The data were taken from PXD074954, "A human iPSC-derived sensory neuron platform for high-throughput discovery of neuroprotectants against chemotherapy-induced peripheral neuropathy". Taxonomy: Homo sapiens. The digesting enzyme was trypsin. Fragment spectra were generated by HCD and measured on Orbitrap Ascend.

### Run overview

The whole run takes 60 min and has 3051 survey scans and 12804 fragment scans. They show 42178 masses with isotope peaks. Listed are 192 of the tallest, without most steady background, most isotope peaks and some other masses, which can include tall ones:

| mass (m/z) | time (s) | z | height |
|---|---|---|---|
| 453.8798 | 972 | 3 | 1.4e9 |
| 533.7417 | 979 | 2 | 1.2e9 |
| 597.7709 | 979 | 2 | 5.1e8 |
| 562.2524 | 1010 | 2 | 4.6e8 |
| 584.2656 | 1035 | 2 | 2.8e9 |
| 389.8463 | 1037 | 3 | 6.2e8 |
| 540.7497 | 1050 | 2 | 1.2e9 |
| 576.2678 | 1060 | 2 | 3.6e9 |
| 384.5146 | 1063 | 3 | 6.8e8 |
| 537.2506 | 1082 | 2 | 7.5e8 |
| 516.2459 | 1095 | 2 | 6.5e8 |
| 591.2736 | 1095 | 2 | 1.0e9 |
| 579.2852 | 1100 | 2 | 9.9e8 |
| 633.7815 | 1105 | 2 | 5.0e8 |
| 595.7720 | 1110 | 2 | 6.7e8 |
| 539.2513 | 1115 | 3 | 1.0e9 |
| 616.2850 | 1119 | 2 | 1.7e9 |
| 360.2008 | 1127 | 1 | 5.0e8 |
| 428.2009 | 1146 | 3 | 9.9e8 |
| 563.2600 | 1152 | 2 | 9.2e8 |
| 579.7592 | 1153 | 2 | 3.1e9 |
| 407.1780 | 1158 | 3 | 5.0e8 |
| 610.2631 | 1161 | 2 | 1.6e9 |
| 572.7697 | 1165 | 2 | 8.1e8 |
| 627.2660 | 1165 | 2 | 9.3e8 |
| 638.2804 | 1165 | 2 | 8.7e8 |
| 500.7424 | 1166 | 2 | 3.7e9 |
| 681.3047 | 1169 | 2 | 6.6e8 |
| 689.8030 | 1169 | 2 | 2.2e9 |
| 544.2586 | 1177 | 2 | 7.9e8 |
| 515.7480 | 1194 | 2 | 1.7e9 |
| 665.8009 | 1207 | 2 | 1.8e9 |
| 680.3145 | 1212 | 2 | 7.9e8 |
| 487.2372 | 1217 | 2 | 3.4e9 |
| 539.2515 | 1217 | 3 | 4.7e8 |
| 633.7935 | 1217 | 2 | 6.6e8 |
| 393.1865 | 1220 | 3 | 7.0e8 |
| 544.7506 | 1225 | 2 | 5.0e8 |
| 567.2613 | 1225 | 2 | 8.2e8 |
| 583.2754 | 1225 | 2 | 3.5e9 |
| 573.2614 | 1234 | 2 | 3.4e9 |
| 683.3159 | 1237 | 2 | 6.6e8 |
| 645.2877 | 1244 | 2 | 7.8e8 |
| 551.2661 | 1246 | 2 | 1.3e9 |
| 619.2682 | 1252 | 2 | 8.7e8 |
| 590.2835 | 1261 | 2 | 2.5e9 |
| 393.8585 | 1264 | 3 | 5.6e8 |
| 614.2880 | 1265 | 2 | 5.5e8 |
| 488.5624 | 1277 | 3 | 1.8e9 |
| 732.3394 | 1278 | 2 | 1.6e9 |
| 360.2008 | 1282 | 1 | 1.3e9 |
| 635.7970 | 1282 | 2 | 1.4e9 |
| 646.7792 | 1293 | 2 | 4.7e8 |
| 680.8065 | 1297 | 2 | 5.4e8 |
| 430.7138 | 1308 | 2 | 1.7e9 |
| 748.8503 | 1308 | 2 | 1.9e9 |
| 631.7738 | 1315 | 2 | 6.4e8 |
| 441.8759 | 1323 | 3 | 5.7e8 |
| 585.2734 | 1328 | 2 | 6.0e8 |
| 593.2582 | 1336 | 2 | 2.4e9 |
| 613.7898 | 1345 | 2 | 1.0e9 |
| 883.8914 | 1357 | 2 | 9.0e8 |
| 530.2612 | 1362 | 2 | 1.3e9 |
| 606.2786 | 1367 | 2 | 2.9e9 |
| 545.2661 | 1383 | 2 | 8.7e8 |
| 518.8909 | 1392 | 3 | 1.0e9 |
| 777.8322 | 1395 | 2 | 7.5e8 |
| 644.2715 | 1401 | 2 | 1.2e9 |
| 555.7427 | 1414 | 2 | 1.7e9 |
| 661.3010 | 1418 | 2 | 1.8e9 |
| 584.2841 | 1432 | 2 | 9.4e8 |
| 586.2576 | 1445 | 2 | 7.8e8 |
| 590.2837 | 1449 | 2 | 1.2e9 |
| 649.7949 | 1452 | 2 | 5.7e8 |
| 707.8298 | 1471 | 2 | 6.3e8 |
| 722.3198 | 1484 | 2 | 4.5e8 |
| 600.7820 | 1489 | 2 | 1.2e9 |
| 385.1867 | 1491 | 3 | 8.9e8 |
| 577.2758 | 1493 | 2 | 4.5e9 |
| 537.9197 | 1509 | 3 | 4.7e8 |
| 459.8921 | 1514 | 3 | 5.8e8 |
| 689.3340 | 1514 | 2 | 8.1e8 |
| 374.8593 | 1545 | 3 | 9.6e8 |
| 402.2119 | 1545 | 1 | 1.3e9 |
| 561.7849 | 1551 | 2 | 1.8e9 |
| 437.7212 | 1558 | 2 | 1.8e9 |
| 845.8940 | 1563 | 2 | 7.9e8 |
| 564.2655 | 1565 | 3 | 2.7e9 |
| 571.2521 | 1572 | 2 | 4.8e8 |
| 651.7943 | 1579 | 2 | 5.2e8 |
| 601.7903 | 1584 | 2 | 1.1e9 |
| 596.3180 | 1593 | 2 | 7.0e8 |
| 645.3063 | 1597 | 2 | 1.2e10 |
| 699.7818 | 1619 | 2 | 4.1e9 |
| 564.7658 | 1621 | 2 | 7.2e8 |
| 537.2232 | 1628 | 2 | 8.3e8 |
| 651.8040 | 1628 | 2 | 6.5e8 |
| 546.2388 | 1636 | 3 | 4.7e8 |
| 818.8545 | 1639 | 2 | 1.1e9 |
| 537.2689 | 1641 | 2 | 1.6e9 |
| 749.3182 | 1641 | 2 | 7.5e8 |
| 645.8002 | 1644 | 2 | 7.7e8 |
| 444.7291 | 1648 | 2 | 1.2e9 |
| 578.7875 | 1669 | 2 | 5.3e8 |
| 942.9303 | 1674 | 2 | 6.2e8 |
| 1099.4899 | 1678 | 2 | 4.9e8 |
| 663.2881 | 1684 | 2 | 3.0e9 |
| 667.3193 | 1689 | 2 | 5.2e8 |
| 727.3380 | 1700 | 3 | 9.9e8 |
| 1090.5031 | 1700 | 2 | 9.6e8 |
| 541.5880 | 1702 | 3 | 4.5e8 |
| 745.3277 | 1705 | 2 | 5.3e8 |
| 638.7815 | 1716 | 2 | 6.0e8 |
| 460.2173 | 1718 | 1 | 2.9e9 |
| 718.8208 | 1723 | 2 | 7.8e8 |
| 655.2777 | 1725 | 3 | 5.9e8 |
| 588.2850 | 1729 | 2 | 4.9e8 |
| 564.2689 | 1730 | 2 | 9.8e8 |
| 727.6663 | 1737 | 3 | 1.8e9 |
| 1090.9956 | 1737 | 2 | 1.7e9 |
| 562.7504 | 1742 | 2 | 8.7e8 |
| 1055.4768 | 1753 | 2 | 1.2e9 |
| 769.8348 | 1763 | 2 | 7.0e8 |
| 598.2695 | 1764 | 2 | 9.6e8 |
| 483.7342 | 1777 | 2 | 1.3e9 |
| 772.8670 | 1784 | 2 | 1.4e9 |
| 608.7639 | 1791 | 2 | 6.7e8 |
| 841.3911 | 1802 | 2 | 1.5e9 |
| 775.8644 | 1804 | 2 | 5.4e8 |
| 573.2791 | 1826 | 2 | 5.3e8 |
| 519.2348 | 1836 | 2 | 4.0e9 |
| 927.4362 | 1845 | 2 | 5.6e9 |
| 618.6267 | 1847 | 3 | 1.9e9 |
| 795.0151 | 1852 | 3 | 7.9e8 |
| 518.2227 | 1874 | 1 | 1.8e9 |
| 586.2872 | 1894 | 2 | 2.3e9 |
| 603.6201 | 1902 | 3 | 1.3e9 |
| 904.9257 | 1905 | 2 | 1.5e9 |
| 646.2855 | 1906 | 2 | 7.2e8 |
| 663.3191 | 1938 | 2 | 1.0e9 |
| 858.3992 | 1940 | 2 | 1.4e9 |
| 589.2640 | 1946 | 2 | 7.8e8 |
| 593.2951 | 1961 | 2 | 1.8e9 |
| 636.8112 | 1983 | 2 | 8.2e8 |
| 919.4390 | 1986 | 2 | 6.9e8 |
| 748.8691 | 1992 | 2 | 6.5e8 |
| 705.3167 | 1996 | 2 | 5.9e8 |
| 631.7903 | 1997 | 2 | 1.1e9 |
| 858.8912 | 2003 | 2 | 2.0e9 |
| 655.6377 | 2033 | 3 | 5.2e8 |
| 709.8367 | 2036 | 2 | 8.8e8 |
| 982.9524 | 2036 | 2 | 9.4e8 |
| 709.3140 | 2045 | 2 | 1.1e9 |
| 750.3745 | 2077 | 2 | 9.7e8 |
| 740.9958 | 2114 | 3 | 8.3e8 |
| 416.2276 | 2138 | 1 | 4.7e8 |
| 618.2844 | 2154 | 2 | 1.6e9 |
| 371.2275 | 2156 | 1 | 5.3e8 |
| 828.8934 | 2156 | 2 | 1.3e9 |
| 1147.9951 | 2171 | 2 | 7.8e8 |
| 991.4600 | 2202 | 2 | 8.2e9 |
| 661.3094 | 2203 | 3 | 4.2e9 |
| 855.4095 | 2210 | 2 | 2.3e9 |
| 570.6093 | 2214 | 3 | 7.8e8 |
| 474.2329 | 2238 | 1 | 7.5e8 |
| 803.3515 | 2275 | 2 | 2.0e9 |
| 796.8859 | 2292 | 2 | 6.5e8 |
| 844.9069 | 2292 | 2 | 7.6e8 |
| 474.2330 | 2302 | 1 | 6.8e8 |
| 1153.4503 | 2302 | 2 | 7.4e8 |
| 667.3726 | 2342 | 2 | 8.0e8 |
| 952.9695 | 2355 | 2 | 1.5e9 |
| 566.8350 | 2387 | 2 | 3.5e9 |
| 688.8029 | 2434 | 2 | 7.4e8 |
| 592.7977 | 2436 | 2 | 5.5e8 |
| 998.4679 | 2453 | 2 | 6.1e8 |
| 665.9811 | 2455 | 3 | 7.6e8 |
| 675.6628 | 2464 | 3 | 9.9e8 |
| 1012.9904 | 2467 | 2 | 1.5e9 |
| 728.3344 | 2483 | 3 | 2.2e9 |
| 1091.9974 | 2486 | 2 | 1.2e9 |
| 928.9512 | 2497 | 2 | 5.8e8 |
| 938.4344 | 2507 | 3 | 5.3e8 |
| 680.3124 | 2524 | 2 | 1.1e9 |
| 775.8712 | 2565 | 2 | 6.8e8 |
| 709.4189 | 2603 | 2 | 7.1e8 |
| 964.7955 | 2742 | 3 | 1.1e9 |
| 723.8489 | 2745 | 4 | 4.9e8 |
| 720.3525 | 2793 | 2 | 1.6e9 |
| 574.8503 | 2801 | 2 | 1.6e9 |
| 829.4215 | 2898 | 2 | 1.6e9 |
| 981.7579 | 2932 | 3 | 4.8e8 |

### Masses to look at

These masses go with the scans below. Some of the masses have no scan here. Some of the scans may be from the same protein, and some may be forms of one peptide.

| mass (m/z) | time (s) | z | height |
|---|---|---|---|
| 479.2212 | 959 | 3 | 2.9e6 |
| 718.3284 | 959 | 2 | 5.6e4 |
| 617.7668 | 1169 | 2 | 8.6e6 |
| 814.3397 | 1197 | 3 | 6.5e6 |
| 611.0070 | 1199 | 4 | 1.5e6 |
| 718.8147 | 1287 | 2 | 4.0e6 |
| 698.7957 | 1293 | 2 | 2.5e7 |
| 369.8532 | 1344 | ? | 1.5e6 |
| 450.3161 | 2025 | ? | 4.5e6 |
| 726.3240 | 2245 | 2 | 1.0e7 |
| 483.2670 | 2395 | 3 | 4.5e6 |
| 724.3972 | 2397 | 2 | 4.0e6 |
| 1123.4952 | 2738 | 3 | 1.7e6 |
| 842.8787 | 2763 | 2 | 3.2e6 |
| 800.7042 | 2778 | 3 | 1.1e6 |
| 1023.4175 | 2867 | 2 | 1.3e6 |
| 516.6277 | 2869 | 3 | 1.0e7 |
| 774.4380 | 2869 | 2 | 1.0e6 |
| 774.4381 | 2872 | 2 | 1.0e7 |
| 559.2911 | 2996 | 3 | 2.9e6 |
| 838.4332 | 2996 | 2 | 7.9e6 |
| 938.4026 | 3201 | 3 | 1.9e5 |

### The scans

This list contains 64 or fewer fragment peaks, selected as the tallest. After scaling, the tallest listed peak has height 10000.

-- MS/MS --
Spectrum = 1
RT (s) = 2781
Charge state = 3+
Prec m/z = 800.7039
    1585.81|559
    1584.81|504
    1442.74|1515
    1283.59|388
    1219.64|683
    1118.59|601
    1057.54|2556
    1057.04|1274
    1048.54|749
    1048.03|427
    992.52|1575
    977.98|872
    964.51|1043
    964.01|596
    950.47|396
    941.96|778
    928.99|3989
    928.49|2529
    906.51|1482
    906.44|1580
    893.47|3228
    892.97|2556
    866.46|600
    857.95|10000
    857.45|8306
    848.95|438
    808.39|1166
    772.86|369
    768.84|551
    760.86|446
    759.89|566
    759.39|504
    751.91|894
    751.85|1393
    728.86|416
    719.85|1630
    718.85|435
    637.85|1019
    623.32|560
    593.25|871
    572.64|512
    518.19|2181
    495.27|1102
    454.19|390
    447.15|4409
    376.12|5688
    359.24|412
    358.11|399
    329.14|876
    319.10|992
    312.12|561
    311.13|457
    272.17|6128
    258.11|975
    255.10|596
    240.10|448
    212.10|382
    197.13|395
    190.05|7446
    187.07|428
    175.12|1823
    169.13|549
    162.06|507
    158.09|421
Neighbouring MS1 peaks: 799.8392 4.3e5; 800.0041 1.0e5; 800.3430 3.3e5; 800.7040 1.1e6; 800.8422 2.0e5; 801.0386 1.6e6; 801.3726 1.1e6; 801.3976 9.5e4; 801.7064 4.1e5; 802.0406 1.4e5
Candidates, best first:
1. (+42.01)-M(+15.99)EGAAAPVAGDRPDLGLGAPGS(+79.97)PR - 99%
Source protein: NUAK family SNF1-like kinase 1 (NUAK1, O60285)
Assigned peaks: 158.09 y1-17; 162.06 a1; 169.13 internal PV-28; 175.12 y1; 187.07 internal EG; 190.05 b1; 197.13 internal PV; 240.10 internal EGA-18; 255.10 b2-64; 258.11 internal EGA; 272.17 y2; 312.12 b3-64; 319.10 b2; 329.14 internal EGAA; 358.11 b3-18; 376.12 b3; 447.15 b4; 454.19 b5-64; 495.27 y5-98; 518.19 b5; 593.25 y5; 623.32 y7-98; 637.85 y13-98^2; 759.39 y16-98^2; 759.89 y16-98^2 iso1; 772.86 y15^2; 857.45 y18-98^2; 857.95 y18-98^2 iso1; 892.97 y19-98^2; 893.47 y19-98^2 iso1; 906.44 y18^2; 906.51 y10-98; 928.49 y20-98^2; 928.99 y20-98^2 iso1; 941.96 y19^2; 964.01 y21-98^2; 964.51 y21-98^2 iso1; 992.52 y22-98^2; 1057.04 y23-98^2; 1057.54 y23-98^2 iso1; 1118.59 y12-98

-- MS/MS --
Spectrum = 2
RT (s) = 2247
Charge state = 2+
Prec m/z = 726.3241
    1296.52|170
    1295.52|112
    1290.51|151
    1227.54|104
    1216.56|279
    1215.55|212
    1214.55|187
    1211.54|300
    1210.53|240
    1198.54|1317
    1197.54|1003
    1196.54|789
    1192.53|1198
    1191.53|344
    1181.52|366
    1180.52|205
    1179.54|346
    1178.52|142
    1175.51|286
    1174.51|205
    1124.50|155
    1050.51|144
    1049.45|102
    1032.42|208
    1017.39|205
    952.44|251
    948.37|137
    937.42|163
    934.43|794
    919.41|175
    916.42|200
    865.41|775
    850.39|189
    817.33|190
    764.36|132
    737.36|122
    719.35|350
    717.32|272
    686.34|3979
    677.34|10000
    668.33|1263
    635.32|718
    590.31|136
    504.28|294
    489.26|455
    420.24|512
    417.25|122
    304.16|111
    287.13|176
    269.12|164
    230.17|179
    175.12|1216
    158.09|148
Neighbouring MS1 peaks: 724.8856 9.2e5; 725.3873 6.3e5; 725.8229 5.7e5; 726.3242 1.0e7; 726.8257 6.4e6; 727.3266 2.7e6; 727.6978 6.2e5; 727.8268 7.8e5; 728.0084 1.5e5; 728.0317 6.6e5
Candidates, best first:
1. (+304.21)-DS(+79.97)TEMSLER - 99%
Source protein: Zinc finger protein 629 (ZNF629, Q9UEG4)
Assigned peaks: 158.09 y1-17; 175.12 y1; 287.13 y2-17; 304.16 y2; 417.25 y3; 420.24 b1; 489.26 b2-98; 504.28 y4; 590.31 b3-98; 635.32 y5; 677.34 precursor-98^2; 717.32 precursor-18^2; 719.35 b4-98; 764.36 y6; 817.33 b4; 850.39 b5-98; 865.41 y7; 934.43 y8-98; 937.42 b6-98; 948.37 b5; 1017.39 b6-18; 1050.51 b7-98; 1179.54 b8-98

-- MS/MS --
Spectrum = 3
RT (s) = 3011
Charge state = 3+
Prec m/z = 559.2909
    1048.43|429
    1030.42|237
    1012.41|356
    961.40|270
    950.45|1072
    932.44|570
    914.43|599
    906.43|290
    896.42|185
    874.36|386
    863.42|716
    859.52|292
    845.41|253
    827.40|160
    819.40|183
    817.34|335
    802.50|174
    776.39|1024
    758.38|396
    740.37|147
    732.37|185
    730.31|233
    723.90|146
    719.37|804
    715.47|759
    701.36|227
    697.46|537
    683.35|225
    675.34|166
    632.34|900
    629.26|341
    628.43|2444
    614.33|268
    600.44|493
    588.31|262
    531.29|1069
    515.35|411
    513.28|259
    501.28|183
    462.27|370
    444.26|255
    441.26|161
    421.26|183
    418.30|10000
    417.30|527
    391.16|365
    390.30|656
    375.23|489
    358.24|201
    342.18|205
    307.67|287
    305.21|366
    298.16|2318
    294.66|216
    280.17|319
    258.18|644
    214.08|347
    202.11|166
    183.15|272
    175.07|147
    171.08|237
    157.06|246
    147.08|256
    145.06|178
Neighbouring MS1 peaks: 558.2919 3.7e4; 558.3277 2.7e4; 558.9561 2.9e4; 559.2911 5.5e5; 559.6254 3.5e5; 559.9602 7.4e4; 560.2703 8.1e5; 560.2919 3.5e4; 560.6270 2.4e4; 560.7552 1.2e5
Candidates, best first:
1. (+304.21)-LPISSGSTS(+79.97)SSRI - 75%
2. (+304.21)-LPISSGSTSS(+79.97)SRI - 20%
Source protein: Adhesion G-protein coupled receptor G1 (ADGRG1, Q9Y653)
Assigned peaks (best match): 145.06 internal SG; 147.08 internal SS-28; 157.06 internal SS-18; 175.07 internal SS; 305.21 tag ion; 375.23 y3; 390.30 a1; 418.30 b1; 444.26 y4-18; 462.27 y4; 515.35 b2; 531.29 y5-98; 600.44 a3; 628.43 b3; 629.26 y5; 632.34 y6-98; 697.46 b4-18; 715.47 b4; 719.37 y7-98; 723.90 b12-98^2; 730.31 y6; 776.39 y8-98; 802.50 b5; 817.34 y7; 859.52 b6; 863.42 y9-98; 874.36 y8; 950.45 y10-98; 961.40 y9; 1030.42 y10-18; 1048.43 y10

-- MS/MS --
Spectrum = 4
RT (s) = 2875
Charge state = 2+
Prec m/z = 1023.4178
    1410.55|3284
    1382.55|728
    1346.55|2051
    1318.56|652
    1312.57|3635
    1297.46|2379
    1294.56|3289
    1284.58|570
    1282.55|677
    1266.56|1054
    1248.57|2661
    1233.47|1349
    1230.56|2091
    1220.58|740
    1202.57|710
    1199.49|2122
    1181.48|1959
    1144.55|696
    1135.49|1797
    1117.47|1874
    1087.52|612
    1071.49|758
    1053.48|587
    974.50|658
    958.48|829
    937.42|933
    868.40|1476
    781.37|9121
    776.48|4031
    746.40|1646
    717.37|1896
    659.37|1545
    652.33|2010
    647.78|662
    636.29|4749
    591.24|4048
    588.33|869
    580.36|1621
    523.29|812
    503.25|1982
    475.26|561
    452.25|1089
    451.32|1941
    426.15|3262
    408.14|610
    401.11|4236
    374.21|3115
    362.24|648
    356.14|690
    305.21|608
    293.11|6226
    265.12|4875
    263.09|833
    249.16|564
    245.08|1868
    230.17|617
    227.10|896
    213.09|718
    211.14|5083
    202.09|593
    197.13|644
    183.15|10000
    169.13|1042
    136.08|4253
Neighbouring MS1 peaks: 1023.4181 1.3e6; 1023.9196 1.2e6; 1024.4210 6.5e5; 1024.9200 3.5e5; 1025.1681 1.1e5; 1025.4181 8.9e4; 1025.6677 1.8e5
Candidates, best first:
1. (+304.21)-M(+15.99)AEESS(+79.97)M(+15.99)DLPIYED - 95%
Source protein: Isoform 3 of Intron Large complex component GCFC2 (GCFC2, P16383-3)
Assigned peaks: 136.08 imm Y; 245.08 y2-18; 263.09 y2; 305.21 tag ion; 374.21 internal PIY; 408.14 y3-18; 426.15 y3; 452.25 b1; 503.25 internal PIYE; 523.29 b2; 588.33 b3-64; 636.29 y5; 652.33 b3; 717.37 b4-64; 781.37 b4; 868.40 b5; 937.42 b6-98; 1199.49 b8-98; 1233.47 b8-64; 1297.46 b8; 1312.57 b9-98; 1346.55 b9-64; 1382.55 a9; 1410.55 b9

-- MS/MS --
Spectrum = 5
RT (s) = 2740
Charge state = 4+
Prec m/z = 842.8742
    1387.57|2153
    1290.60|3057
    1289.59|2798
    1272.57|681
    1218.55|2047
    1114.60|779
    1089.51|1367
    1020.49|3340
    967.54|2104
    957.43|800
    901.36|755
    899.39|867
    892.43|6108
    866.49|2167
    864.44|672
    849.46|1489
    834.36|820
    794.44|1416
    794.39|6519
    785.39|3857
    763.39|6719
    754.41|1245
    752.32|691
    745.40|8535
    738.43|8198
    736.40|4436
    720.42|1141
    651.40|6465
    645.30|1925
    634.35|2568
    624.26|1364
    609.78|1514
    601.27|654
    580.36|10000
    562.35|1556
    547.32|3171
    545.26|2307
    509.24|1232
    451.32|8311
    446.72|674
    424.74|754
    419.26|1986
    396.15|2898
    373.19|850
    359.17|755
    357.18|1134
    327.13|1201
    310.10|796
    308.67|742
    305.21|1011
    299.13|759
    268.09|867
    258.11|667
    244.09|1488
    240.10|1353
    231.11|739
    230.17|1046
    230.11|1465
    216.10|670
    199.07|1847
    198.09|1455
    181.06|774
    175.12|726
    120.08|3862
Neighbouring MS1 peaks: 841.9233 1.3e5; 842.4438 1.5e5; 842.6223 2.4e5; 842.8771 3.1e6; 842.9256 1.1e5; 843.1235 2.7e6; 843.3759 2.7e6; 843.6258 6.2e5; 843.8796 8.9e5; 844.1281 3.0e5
Candidates, best first:
1. (+304.21)-NQSEEQS(+79.97)EASS(+79.97)EQLDQFTQSAEK(+304.21) - 75%
2. (+304.21)-NQSEEQS(+79.97)EAS(+79.97)SEQLDQFTQSAEK(+304.21) - 25%
Source protein: Soluble lamin-associated protein of 75 kDa (FAM169A, Q9Y6X4)
Assigned peaks (best match): 120.08 imm F; 198.09 internal QS-18; 216.10 internal QS; 230.11 internal TQ; 240.10 internal EQ-18; 244.09 internal DQ; 258.11 internal EQ; 305.21 tag ion; 357.18 internal QLD; 419.26 b1; 424.74 y5-18^2; 451.32 y1; 547.32 b2; 562.35 y2-18; 580.36 y2; 634.35 b3; 651.40 y3; 720.42 y4-18; 738.43 y4; 763.39 b4; 849.46 y5-17; 864.44 y12^2; 866.49 y5; 892.43 b5; 967.54 y6; 1020.49 b6; 1089.51 b7-98; 1114.60 y7; 1218.55 b8-98; 1289.59 b9-98; 1290.60 b9-98 iso1; 1387.57 b9

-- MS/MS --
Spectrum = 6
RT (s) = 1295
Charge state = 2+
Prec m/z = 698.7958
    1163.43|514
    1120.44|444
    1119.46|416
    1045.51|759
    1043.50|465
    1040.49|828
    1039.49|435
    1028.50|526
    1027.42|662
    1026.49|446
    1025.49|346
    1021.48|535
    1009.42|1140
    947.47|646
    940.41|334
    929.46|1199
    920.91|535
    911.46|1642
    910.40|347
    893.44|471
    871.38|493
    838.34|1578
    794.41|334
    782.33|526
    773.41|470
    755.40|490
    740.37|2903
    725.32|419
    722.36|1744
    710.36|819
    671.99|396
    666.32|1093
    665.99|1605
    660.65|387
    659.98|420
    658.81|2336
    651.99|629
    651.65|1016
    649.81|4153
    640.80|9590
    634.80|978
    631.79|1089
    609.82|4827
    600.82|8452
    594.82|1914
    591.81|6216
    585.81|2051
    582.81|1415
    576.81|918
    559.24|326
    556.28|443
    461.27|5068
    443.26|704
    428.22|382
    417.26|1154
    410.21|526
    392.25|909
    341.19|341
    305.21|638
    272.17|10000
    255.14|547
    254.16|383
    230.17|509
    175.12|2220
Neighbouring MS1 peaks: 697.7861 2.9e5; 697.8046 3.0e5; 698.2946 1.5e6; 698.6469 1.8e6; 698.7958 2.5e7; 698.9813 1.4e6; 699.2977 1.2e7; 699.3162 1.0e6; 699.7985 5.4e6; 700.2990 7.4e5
Candidates, best first:
1. (+304.21)-SS(+79.97)PSGASS(+79.97)PR - 95%
Source protein: E3 ubiquitin-protein ligase MYCBP2 (MYCBP2, O75592)
Assigned peaks: 175.12 y1; 254.16 y2-18; 255.14 y2-17; 272.17 y2; 305.21 tag ion; 341.19 y3-98; 392.25 b1; 428.22 y4-98; 461.27 b2-98; 556.28 y6-98; 559.24 b2; 649.81 precursor-98^2; 725.32 b4-18; 740.37 y8-98; 773.41 b6-98; 838.34 y8; 871.38 b6; 940.41 b7-18

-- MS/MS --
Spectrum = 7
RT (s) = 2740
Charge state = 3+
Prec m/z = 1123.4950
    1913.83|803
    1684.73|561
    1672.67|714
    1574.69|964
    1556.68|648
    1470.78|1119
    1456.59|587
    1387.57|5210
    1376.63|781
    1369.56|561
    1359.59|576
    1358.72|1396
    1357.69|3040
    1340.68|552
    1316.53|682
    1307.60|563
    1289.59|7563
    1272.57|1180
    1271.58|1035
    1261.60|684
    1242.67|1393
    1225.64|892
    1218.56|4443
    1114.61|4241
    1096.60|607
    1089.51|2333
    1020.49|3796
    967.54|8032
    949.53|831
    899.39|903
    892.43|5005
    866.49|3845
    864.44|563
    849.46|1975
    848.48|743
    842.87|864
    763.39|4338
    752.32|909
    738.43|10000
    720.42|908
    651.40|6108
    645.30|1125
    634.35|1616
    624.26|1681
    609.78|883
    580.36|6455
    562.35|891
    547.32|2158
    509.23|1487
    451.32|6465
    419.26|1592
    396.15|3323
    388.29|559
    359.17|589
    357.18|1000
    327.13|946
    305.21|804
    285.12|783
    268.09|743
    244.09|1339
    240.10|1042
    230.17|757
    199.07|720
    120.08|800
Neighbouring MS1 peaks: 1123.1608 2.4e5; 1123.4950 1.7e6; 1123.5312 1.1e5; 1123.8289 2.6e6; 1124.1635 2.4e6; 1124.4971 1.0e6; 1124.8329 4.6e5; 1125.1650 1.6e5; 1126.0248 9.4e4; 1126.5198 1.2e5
Candidates, best first:
1. (+304.21)-NQSEEQS(+79.97)EASS(+79.97)EQLDQFTQSAEK(+304.21) - 90%
2. (+304.21)-NQSEEQS(+79.97)EAS(+79.97)SEQLDQFTQSAEK(+304.21) - 10%
Source protein: Soluble lamin-associated protein of 75 kDa (FAM169A, Q9Y6X4)
Assigned peaks (best match): 120.08 imm F; 244.09 internal DQ; 305.21 tag ion; 357.18 internal QLD; 419.26 b1; 451.32 y1; 547.32 b2; 562.35 y2-18; 580.36 y2; 634.35 b3; 651.40 y3; 720.42 y4-18; 738.43 y4; 763.39 b4; 848.48 y5-18; 849.46 y5-17; 864.44 y12^2; 866.49 y5; 892.43 b5; 949.53 y6-18; 967.54 y6; 1020.49 b6; 1089.51 b7-98; 1096.60 y7-18; 1114.61 y7; 1218.56 b8-98; 1225.64 y8-17; 1242.67 y8; 1289.59 b9-98; 1316.53 b8; 1357.69 y9; 1369.56 b9-18; 1376.63 b10-98; 1387.57 b9; 1456.59 b10-18; 1470.78 y10; 1672.67 b12-98; 1684.73 precursor^2

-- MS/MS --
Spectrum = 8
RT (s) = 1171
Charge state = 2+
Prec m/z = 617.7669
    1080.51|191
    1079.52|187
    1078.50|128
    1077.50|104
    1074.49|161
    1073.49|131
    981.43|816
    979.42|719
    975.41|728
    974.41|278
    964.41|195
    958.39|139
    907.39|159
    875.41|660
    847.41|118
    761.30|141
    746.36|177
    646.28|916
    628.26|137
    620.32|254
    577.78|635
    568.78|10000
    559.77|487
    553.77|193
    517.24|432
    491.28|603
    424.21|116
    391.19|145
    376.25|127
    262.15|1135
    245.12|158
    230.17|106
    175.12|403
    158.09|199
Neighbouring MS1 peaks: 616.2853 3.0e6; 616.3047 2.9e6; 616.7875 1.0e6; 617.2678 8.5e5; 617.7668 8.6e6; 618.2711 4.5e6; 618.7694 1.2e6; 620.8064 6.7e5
Candidates, best first:
1. (+304.21)-ADEGS(+79.97)ESR - 99%
Source protein: Isoform 3 of Intron Large complex component GCFC2 (GCFC2, P16383-3) (or a close relative)
Assigned peaks: 158.09 y1-17; 175.12 y1; 245.12 y2-17; 262.15 y2; 376.25 b1; 391.19 y3; 491.28 b2; 517.24 y5-98; 568.78 precursor-98^2; 620.32 b3; 646.28 y6-98; 746.36 b5-98; 761.30 y7-98; 875.41 b6-98

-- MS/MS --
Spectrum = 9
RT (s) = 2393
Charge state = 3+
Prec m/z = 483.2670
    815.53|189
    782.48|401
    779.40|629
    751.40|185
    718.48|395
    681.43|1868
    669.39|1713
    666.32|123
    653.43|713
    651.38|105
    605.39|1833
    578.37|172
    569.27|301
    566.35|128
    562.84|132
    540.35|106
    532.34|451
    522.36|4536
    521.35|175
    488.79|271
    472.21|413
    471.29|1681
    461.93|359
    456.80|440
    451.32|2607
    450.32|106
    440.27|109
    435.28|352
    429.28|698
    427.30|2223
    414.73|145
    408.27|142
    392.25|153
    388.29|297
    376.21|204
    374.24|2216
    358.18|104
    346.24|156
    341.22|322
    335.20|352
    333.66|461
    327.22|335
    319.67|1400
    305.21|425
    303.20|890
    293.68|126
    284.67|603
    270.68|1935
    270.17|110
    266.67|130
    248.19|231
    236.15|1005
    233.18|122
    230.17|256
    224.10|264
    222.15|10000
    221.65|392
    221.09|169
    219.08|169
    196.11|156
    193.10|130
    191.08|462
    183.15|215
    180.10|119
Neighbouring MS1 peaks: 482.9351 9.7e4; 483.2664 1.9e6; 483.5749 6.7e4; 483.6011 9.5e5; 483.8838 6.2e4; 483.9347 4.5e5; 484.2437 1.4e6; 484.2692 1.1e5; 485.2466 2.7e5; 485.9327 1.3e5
Candidates, best first:
1. (+304.21)-S(+79.97)PPLM(+15.99)AK(+304.21) - 99%
Source protein: DENN domain-containing protein 4C (DENND4C, Q5VZ89)
Assigned peaks: 303.20 y3-64^2; 305.21 tag ion; 335.20 y3^2; 358.18 internal PLM(+15.99); 408.27 y5-64^2; 440.27 y5^2; 451.32 y1; 456.80 y6-64^2; 461.93 precursor-64^3; 471.29 b2-98; 472.21 b1; 488.79 y6^2; 522.36 y2; 569.27 b2; 605.39 y3-64; 651.38 y3-18; 666.32 b3; 669.39 y3; 681.43 b4-98; 718.48 y4-64; 751.40 a4; 779.40 b4; 782.48 y4; 815.53 y5-64

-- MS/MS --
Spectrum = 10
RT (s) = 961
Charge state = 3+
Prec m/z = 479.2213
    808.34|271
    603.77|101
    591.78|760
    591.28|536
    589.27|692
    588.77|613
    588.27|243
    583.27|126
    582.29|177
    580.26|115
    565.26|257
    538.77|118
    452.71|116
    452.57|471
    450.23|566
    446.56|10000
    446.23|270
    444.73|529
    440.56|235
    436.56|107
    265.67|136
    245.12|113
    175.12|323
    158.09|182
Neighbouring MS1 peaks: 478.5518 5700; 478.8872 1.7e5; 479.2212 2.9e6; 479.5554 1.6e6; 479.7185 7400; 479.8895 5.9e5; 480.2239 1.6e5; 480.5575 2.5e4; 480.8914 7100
Candidates, best first:
1. (+304.21)-S(+79.97)RGGEDSTSR - 99%
Source protein: RNA-binding protein 15 (RBM15, Q96T37)
Assigned peaks: 158.09 y1-17; 175.12 y1; 245.12 y2-17; 265.67 b2-98^2; 444.73 b6-98^2; 446.56 precursor-98^3; 450.23 y4; 538.77 b8-98^2; 565.26 y5; 582.29 b9-98^2; 808.34 y8

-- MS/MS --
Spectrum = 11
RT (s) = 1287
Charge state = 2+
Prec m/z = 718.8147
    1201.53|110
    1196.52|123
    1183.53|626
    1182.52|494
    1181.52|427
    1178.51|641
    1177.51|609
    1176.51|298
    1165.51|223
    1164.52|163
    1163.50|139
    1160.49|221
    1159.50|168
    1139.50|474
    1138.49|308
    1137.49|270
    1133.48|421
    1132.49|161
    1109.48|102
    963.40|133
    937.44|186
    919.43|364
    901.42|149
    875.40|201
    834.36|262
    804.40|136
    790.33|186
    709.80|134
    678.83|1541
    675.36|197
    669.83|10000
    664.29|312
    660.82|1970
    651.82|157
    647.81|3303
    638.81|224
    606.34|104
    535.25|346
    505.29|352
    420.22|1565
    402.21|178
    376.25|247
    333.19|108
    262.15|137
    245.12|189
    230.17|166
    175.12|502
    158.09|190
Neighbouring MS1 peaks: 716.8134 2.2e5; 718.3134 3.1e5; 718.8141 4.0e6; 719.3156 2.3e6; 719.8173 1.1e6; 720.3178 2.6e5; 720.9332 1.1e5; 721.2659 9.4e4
Candidates, best first:
1. (+304.21)-AETS(+79.97)EDSASR - 98%
Source protein: Zinc finger protein with KRAB and SCAN domains 1 (ZKSCAN1, P17029)
Assigned peaks: 158.09 y1-17; 175.12 y1; 245.12 y2-17; 262.15 y2; 333.19 y3; 376.25 b1; 402.21 y4-18; 420.22 y4; 505.29 b2; 535.25 y5; 606.34 b3; 664.29 y6; 669.83 precursor-98^2; 675.36 b4-98; 709.80 precursor-18^2; 804.40 b5-98; 834.36 y8-98; 919.43 b6-98; 963.40 y9-98

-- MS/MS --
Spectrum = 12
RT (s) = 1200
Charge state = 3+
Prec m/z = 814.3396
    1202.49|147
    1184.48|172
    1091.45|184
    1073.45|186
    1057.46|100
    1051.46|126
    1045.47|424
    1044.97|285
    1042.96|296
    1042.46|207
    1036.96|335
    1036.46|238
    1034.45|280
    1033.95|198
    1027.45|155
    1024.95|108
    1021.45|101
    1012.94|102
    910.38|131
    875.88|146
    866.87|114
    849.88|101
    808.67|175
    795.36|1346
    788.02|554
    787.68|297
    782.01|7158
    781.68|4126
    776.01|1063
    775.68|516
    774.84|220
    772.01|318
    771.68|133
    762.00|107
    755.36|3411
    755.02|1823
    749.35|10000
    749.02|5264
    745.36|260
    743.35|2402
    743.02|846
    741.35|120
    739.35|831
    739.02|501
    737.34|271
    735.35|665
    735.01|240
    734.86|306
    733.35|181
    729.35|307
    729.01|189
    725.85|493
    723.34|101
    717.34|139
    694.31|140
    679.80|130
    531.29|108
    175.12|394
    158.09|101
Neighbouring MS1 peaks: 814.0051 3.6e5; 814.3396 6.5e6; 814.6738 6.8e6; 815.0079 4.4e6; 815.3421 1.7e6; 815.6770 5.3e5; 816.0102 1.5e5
Candidates, best first:
1. (+304.21)-S(+79.97)SSRGGS(+79.97)REYDTGGGSSSSR - 25%
2. (+304.21)-SS(+79.97)SRGGS(+79.97)REYDTGGGSSSSR - 15%
3. (+304.21)-SSS(+79.97)RGGS(+79.97)REYDTGGGSSSSR - 15%
4. (+304.21)-S(+79.97)S(+79.97)SRGGSREYDTGGGSSSSR - 15%
Source protein: RNA-binding protein 15 (RBM15, Q96T37), if the peptide is right
Assigned peaks (best match): 158.09 y1-17; 175.12 y1; 679.80 y13^2; 694.31 y8; 774.84 b11-98^2; 781.68 precursor-98^3; 782.01 precursor-98^3 iso1; 795.36 y9; 808.67 precursor-17^3; 910.38 y10; 1073.45 y11; 1184.48 y12-18; 1202.49 y12

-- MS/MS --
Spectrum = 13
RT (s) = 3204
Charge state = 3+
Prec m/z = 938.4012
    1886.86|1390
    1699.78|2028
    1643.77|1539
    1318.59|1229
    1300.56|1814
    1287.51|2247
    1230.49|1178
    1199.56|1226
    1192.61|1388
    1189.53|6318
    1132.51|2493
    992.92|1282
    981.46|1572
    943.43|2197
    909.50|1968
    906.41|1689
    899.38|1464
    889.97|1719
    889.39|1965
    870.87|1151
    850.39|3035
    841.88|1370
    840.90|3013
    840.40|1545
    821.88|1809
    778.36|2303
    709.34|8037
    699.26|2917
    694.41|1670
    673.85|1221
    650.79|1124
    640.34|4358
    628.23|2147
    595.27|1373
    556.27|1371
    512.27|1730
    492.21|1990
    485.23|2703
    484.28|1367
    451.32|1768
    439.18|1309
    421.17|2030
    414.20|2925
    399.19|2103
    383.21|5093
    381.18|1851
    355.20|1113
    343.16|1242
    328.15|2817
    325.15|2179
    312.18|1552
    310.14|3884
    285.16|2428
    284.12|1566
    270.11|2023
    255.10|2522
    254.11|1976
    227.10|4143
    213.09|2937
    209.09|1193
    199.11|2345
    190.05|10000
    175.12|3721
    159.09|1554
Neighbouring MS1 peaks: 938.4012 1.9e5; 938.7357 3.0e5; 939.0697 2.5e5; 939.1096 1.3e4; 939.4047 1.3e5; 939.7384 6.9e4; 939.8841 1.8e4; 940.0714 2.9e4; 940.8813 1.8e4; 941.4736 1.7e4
Candidates, best first:
1. (+42.01)-M(+15.99)EPETALWGPDLQGPEQS(+79.97)PNDAHR - 99%
Source protein: Zinc finger protein 629 (ZNF629, Q9UEG4)
Assigned peaks: 159.09 imm W; 175.12 y1; 190.05 b1; 199.11 internal EP-28; 209.09 internal EP-18; 213.09 internal PD; 227.10 internal EP; 255.10 b2-64; 270.11 internal GPD; 284.12 internal GPE; 310.14 internal PET-18; 312.18 y2; 328.15 internal PET; 383.21 y3; 399.19 internal PETA; 414.20 internal DLQG; 512.27 internal PETAL; 628.23 b5-18; 699.26 b6-18; 709.34 y6; 778.36 y7-98; 821.88 y15-98^2; 850.39 y16-98^2; 870.87 y15^2; 899.38 y16^2; 906.41 y8-98; 943.43 y17-98^2; 1132.51 y10-98; 1189.53 y11-98; 1230.49 y10; 1287.51 y11; 1699.78 y16-98

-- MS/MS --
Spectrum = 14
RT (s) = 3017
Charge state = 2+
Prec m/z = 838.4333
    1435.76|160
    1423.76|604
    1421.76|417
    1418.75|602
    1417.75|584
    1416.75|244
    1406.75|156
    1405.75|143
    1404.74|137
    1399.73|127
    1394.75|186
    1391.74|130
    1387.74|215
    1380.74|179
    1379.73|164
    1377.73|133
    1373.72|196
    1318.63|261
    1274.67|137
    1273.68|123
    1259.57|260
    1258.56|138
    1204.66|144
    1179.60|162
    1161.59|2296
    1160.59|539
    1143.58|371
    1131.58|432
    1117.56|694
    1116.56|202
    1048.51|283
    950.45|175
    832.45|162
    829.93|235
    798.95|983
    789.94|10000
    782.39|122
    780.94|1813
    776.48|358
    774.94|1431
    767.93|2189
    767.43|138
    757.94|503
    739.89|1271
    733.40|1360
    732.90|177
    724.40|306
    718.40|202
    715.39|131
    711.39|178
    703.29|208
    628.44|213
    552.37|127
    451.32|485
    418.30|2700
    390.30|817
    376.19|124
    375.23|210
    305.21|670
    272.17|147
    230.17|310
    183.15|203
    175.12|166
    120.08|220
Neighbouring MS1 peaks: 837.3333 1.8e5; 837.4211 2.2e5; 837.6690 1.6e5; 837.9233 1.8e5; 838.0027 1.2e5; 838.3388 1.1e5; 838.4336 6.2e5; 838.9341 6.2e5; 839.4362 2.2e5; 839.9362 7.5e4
Candidates, best first:
1. (+304.21)-LPIS(+79.97)SGSTSSSRI - 20%
2. (+304.21)-LPISS(+79.97)GSTSSSRI - 20%
3. (+304.21)-LPISSGSTSS(+79.97)SRI - 15%
4. (+304.21)-LPISSGS(+79.97)TSSSRI - 15%
Source protein: Adhesion G-protein coupled receptor G1 (ADGRG1, Q9Y653), if the peptide is right
Assigned peaks (best match): 305.21 tag ion; 375.23 y3; 390.30 a1; 418.30 b1; 628.44 b3; 829.93 precursor-17^2; 950.45 y10-98; 1160.59 y12-98; 1258.56 y12

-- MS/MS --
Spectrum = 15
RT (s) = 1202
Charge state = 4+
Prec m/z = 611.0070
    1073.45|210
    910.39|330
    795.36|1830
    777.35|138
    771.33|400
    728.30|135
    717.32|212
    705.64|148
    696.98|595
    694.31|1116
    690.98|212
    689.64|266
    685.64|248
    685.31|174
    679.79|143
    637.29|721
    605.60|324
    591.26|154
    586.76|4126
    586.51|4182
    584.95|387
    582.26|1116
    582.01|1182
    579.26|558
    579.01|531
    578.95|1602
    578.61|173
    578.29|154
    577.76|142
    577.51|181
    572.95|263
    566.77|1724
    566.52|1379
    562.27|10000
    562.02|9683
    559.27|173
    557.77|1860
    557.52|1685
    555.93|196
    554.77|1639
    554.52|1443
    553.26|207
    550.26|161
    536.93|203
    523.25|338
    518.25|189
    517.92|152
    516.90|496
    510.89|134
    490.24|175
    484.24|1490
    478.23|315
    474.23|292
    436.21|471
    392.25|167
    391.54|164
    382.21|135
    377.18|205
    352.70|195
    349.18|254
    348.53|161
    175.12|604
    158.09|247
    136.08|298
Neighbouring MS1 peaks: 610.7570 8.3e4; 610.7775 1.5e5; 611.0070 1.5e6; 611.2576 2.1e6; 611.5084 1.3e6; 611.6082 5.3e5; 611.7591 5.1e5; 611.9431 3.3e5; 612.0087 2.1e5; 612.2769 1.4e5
Candidates, best first:
1. (+304.21)-SS(+79.97)SRGGS(+79.97)REYDTGGGSSSSR - 55%
2. (+304.21)-SSS(+79.97)RGGS(+79.97)REYDTGGGSSSSR - 35%
3. (+304.21)-S(+79.97)SSRGGS(+79.97)REYDTGGGSSSSR - 10%
Source protein: RNA-binding protein 15 (RBM15, Q96T37)
Assigned peaks (best match): 136.08 imm Y; 158.09 y1-17; 175.12 y1; 349.18 y3; 352.70 b4-98^2; 392.25 b1; 436.21 y4; 523.25 y5; 586.51 precursor-98^4; 586.76 precursor-98^4 iso1; 637.29 y7; 679.79 y13^2; 694.31 y8; 771.33 y16-98^2; 777.35 y9-18; 795.36 y9; 910.39 y10; 1073.45 y11

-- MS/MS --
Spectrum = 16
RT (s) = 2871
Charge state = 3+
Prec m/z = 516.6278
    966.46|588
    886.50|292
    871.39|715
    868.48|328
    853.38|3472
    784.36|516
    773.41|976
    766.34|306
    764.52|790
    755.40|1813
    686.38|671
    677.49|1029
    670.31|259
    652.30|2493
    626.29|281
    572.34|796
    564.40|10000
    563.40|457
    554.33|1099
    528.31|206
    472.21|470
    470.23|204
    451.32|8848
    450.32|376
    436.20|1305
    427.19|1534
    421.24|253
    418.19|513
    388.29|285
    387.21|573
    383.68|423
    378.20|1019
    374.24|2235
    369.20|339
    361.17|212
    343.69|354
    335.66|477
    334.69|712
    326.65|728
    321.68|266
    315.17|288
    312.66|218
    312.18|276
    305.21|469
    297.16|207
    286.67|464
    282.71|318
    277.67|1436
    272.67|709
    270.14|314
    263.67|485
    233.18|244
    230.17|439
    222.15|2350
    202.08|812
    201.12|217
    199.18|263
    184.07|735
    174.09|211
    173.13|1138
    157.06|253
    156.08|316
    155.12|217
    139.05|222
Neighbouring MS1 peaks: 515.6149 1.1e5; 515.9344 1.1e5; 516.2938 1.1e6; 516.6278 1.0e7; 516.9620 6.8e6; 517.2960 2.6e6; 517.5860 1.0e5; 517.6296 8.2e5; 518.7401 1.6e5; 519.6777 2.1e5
Candidates, best first:
1. (+304.21)-S(+79.97)PTNSLLK(+304.21) - 99%
Source protein: Protein Tob2 (TOB2, Q14106)
Assigned peaks: 173.13 internal SL-28; 174.09 internal NS-28; 184.07 internal NS-18; 201.12 internal SL; 202.08 internal NS; 282.71 y2^2; 297.16 internal NSL-18; 305.21 tag ion; 315.17 internal NSL; 451.32 y1; 472.21 b1; 564.40 y2; 572.34 b3-98; 652.30 b3-18; 670.31 b3; 677.49 y3; 686.38 b4-98; 764.52 y4; 766.34 b4-18; 773.41 b5-98; 784.36 b4; 853.38 b5-18; 871.39 b5; 886.50 b6-98; 966.46 b6-18

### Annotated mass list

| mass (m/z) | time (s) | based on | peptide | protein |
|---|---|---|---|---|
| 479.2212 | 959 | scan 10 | (+304.21)-S(+79.97)RGGEDSTSR | RBM15 |
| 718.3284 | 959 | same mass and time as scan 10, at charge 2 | (+304.21)-S(+79.97)RGGEDSTSR | RBM15 |
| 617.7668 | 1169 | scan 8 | (+304.21)-ADEGS(+79.97)ESR | GCFC2 (or a close relative) |
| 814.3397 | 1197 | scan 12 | (+304.21)-S(+79.97)SSRGGS(+79.97)REYDTGGGSSSSR (only a guess) | RBM15, if the peptide is right |
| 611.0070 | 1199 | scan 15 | (+304.21)-SS(+79.97)SRGGS(+79.97)REYDTGGGSSSSR (site uncertain) | RBM15 |
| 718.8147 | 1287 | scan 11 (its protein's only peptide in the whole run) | (+304.21)-AETS(+79.97)EDSASR | ZKSCAN1 (rests on one peptide) |
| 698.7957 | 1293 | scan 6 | (+304.21)-SS(+79.97)PSGASS(+79.97)PR | MYCBP2 |
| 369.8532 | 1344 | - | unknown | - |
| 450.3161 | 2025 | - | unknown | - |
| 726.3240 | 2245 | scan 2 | (+304.21)-DS(+79.97)TEMSLER | ZNF629 |
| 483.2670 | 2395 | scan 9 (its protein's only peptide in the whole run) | (+304.21)-S(+79.97)PPLM(+15.99)AK(+304.21) | DENND4C (rests on one peptide) |
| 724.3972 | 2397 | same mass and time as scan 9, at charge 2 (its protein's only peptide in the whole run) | (+304.21)-S(+79.97)PPLM(+15.99)AK(+304.21) | DENND4C (rests on one peptide) |
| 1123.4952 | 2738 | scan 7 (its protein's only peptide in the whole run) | (+304.21)-NQSEEQS(+79.97)EASS(+79.97)EQLDQFTQSAEK(+304.21) (site uncertain) | FAM169A (rests on one peptide) |
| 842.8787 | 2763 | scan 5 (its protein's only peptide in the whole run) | (+304.21)-NQSEEQS(+79.97)EASS(+79.97)EQLDQFTQSAEK(+304.21) (site uncertain) | FAM169A (rests on one peptide) |
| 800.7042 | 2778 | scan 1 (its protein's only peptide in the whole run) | (+42.01)-M(+15.99)EGAAAPVAGDRPDLGLGAPGS(+79.97)PR | NUAK1 (rests on one peptide) |
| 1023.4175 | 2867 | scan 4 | (+304.21)-M(+15.99)AEESS(+79.97)M(+15.99)DLPIYED | GCFC2 |
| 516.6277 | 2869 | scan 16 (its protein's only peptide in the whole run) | (+304.21)-S(+79.97)PTNSLLK(+304.21) | TOB2 (rests on one peptide) |
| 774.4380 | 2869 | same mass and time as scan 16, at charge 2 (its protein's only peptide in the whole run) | (+304.21)-S(+79.97)PTNSLLK(+304.21) | TOB2 (rests on one peptide) |
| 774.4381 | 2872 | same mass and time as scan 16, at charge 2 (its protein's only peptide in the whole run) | (+304.21)-S(+79.97)PTNSLLK(+304.21) | TOB2 (rests on one peptide) |
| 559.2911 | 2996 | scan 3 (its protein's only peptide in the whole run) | (+304.21)-LPISSGSTS(+79.97)SSRI (site uncertain) | ADGRG1 (rests on one peptide) |
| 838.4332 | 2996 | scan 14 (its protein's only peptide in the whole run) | (+304.21)-LPIS(+79.97)SGSTSSSRI (only a guess) | ADGRG1, if the peptide is right (rests on one peptide) |
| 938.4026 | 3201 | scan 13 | (+42.01)-M(+15.99)EPETALWGPDLQGPEQS(+79.97)PNDAHR | ZNF629 |

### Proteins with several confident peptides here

- Scans 2 and 13: 2 peptides of Zinc finger protein 629 (ZNF629, Q9UEG4). These scans cover residues 1-24 and 57-65 of its 869 residues.
- Scans 4 and 8: 2 peptides of Isoform 3 of Intron Large complex component GCFC2 (GCFC2, P16383-3). These scans cover residues 84-91 and 202-215 of its 215 residues. 1 of the peptides could also come from a close relative.
- Scans 10 and 15: 2 peptides of RNA-binding protein 15 (RBM15, Q96T37). These scans cover residues 58-67 and 103-122 of its 977 residues. Scan 12 may belong here too.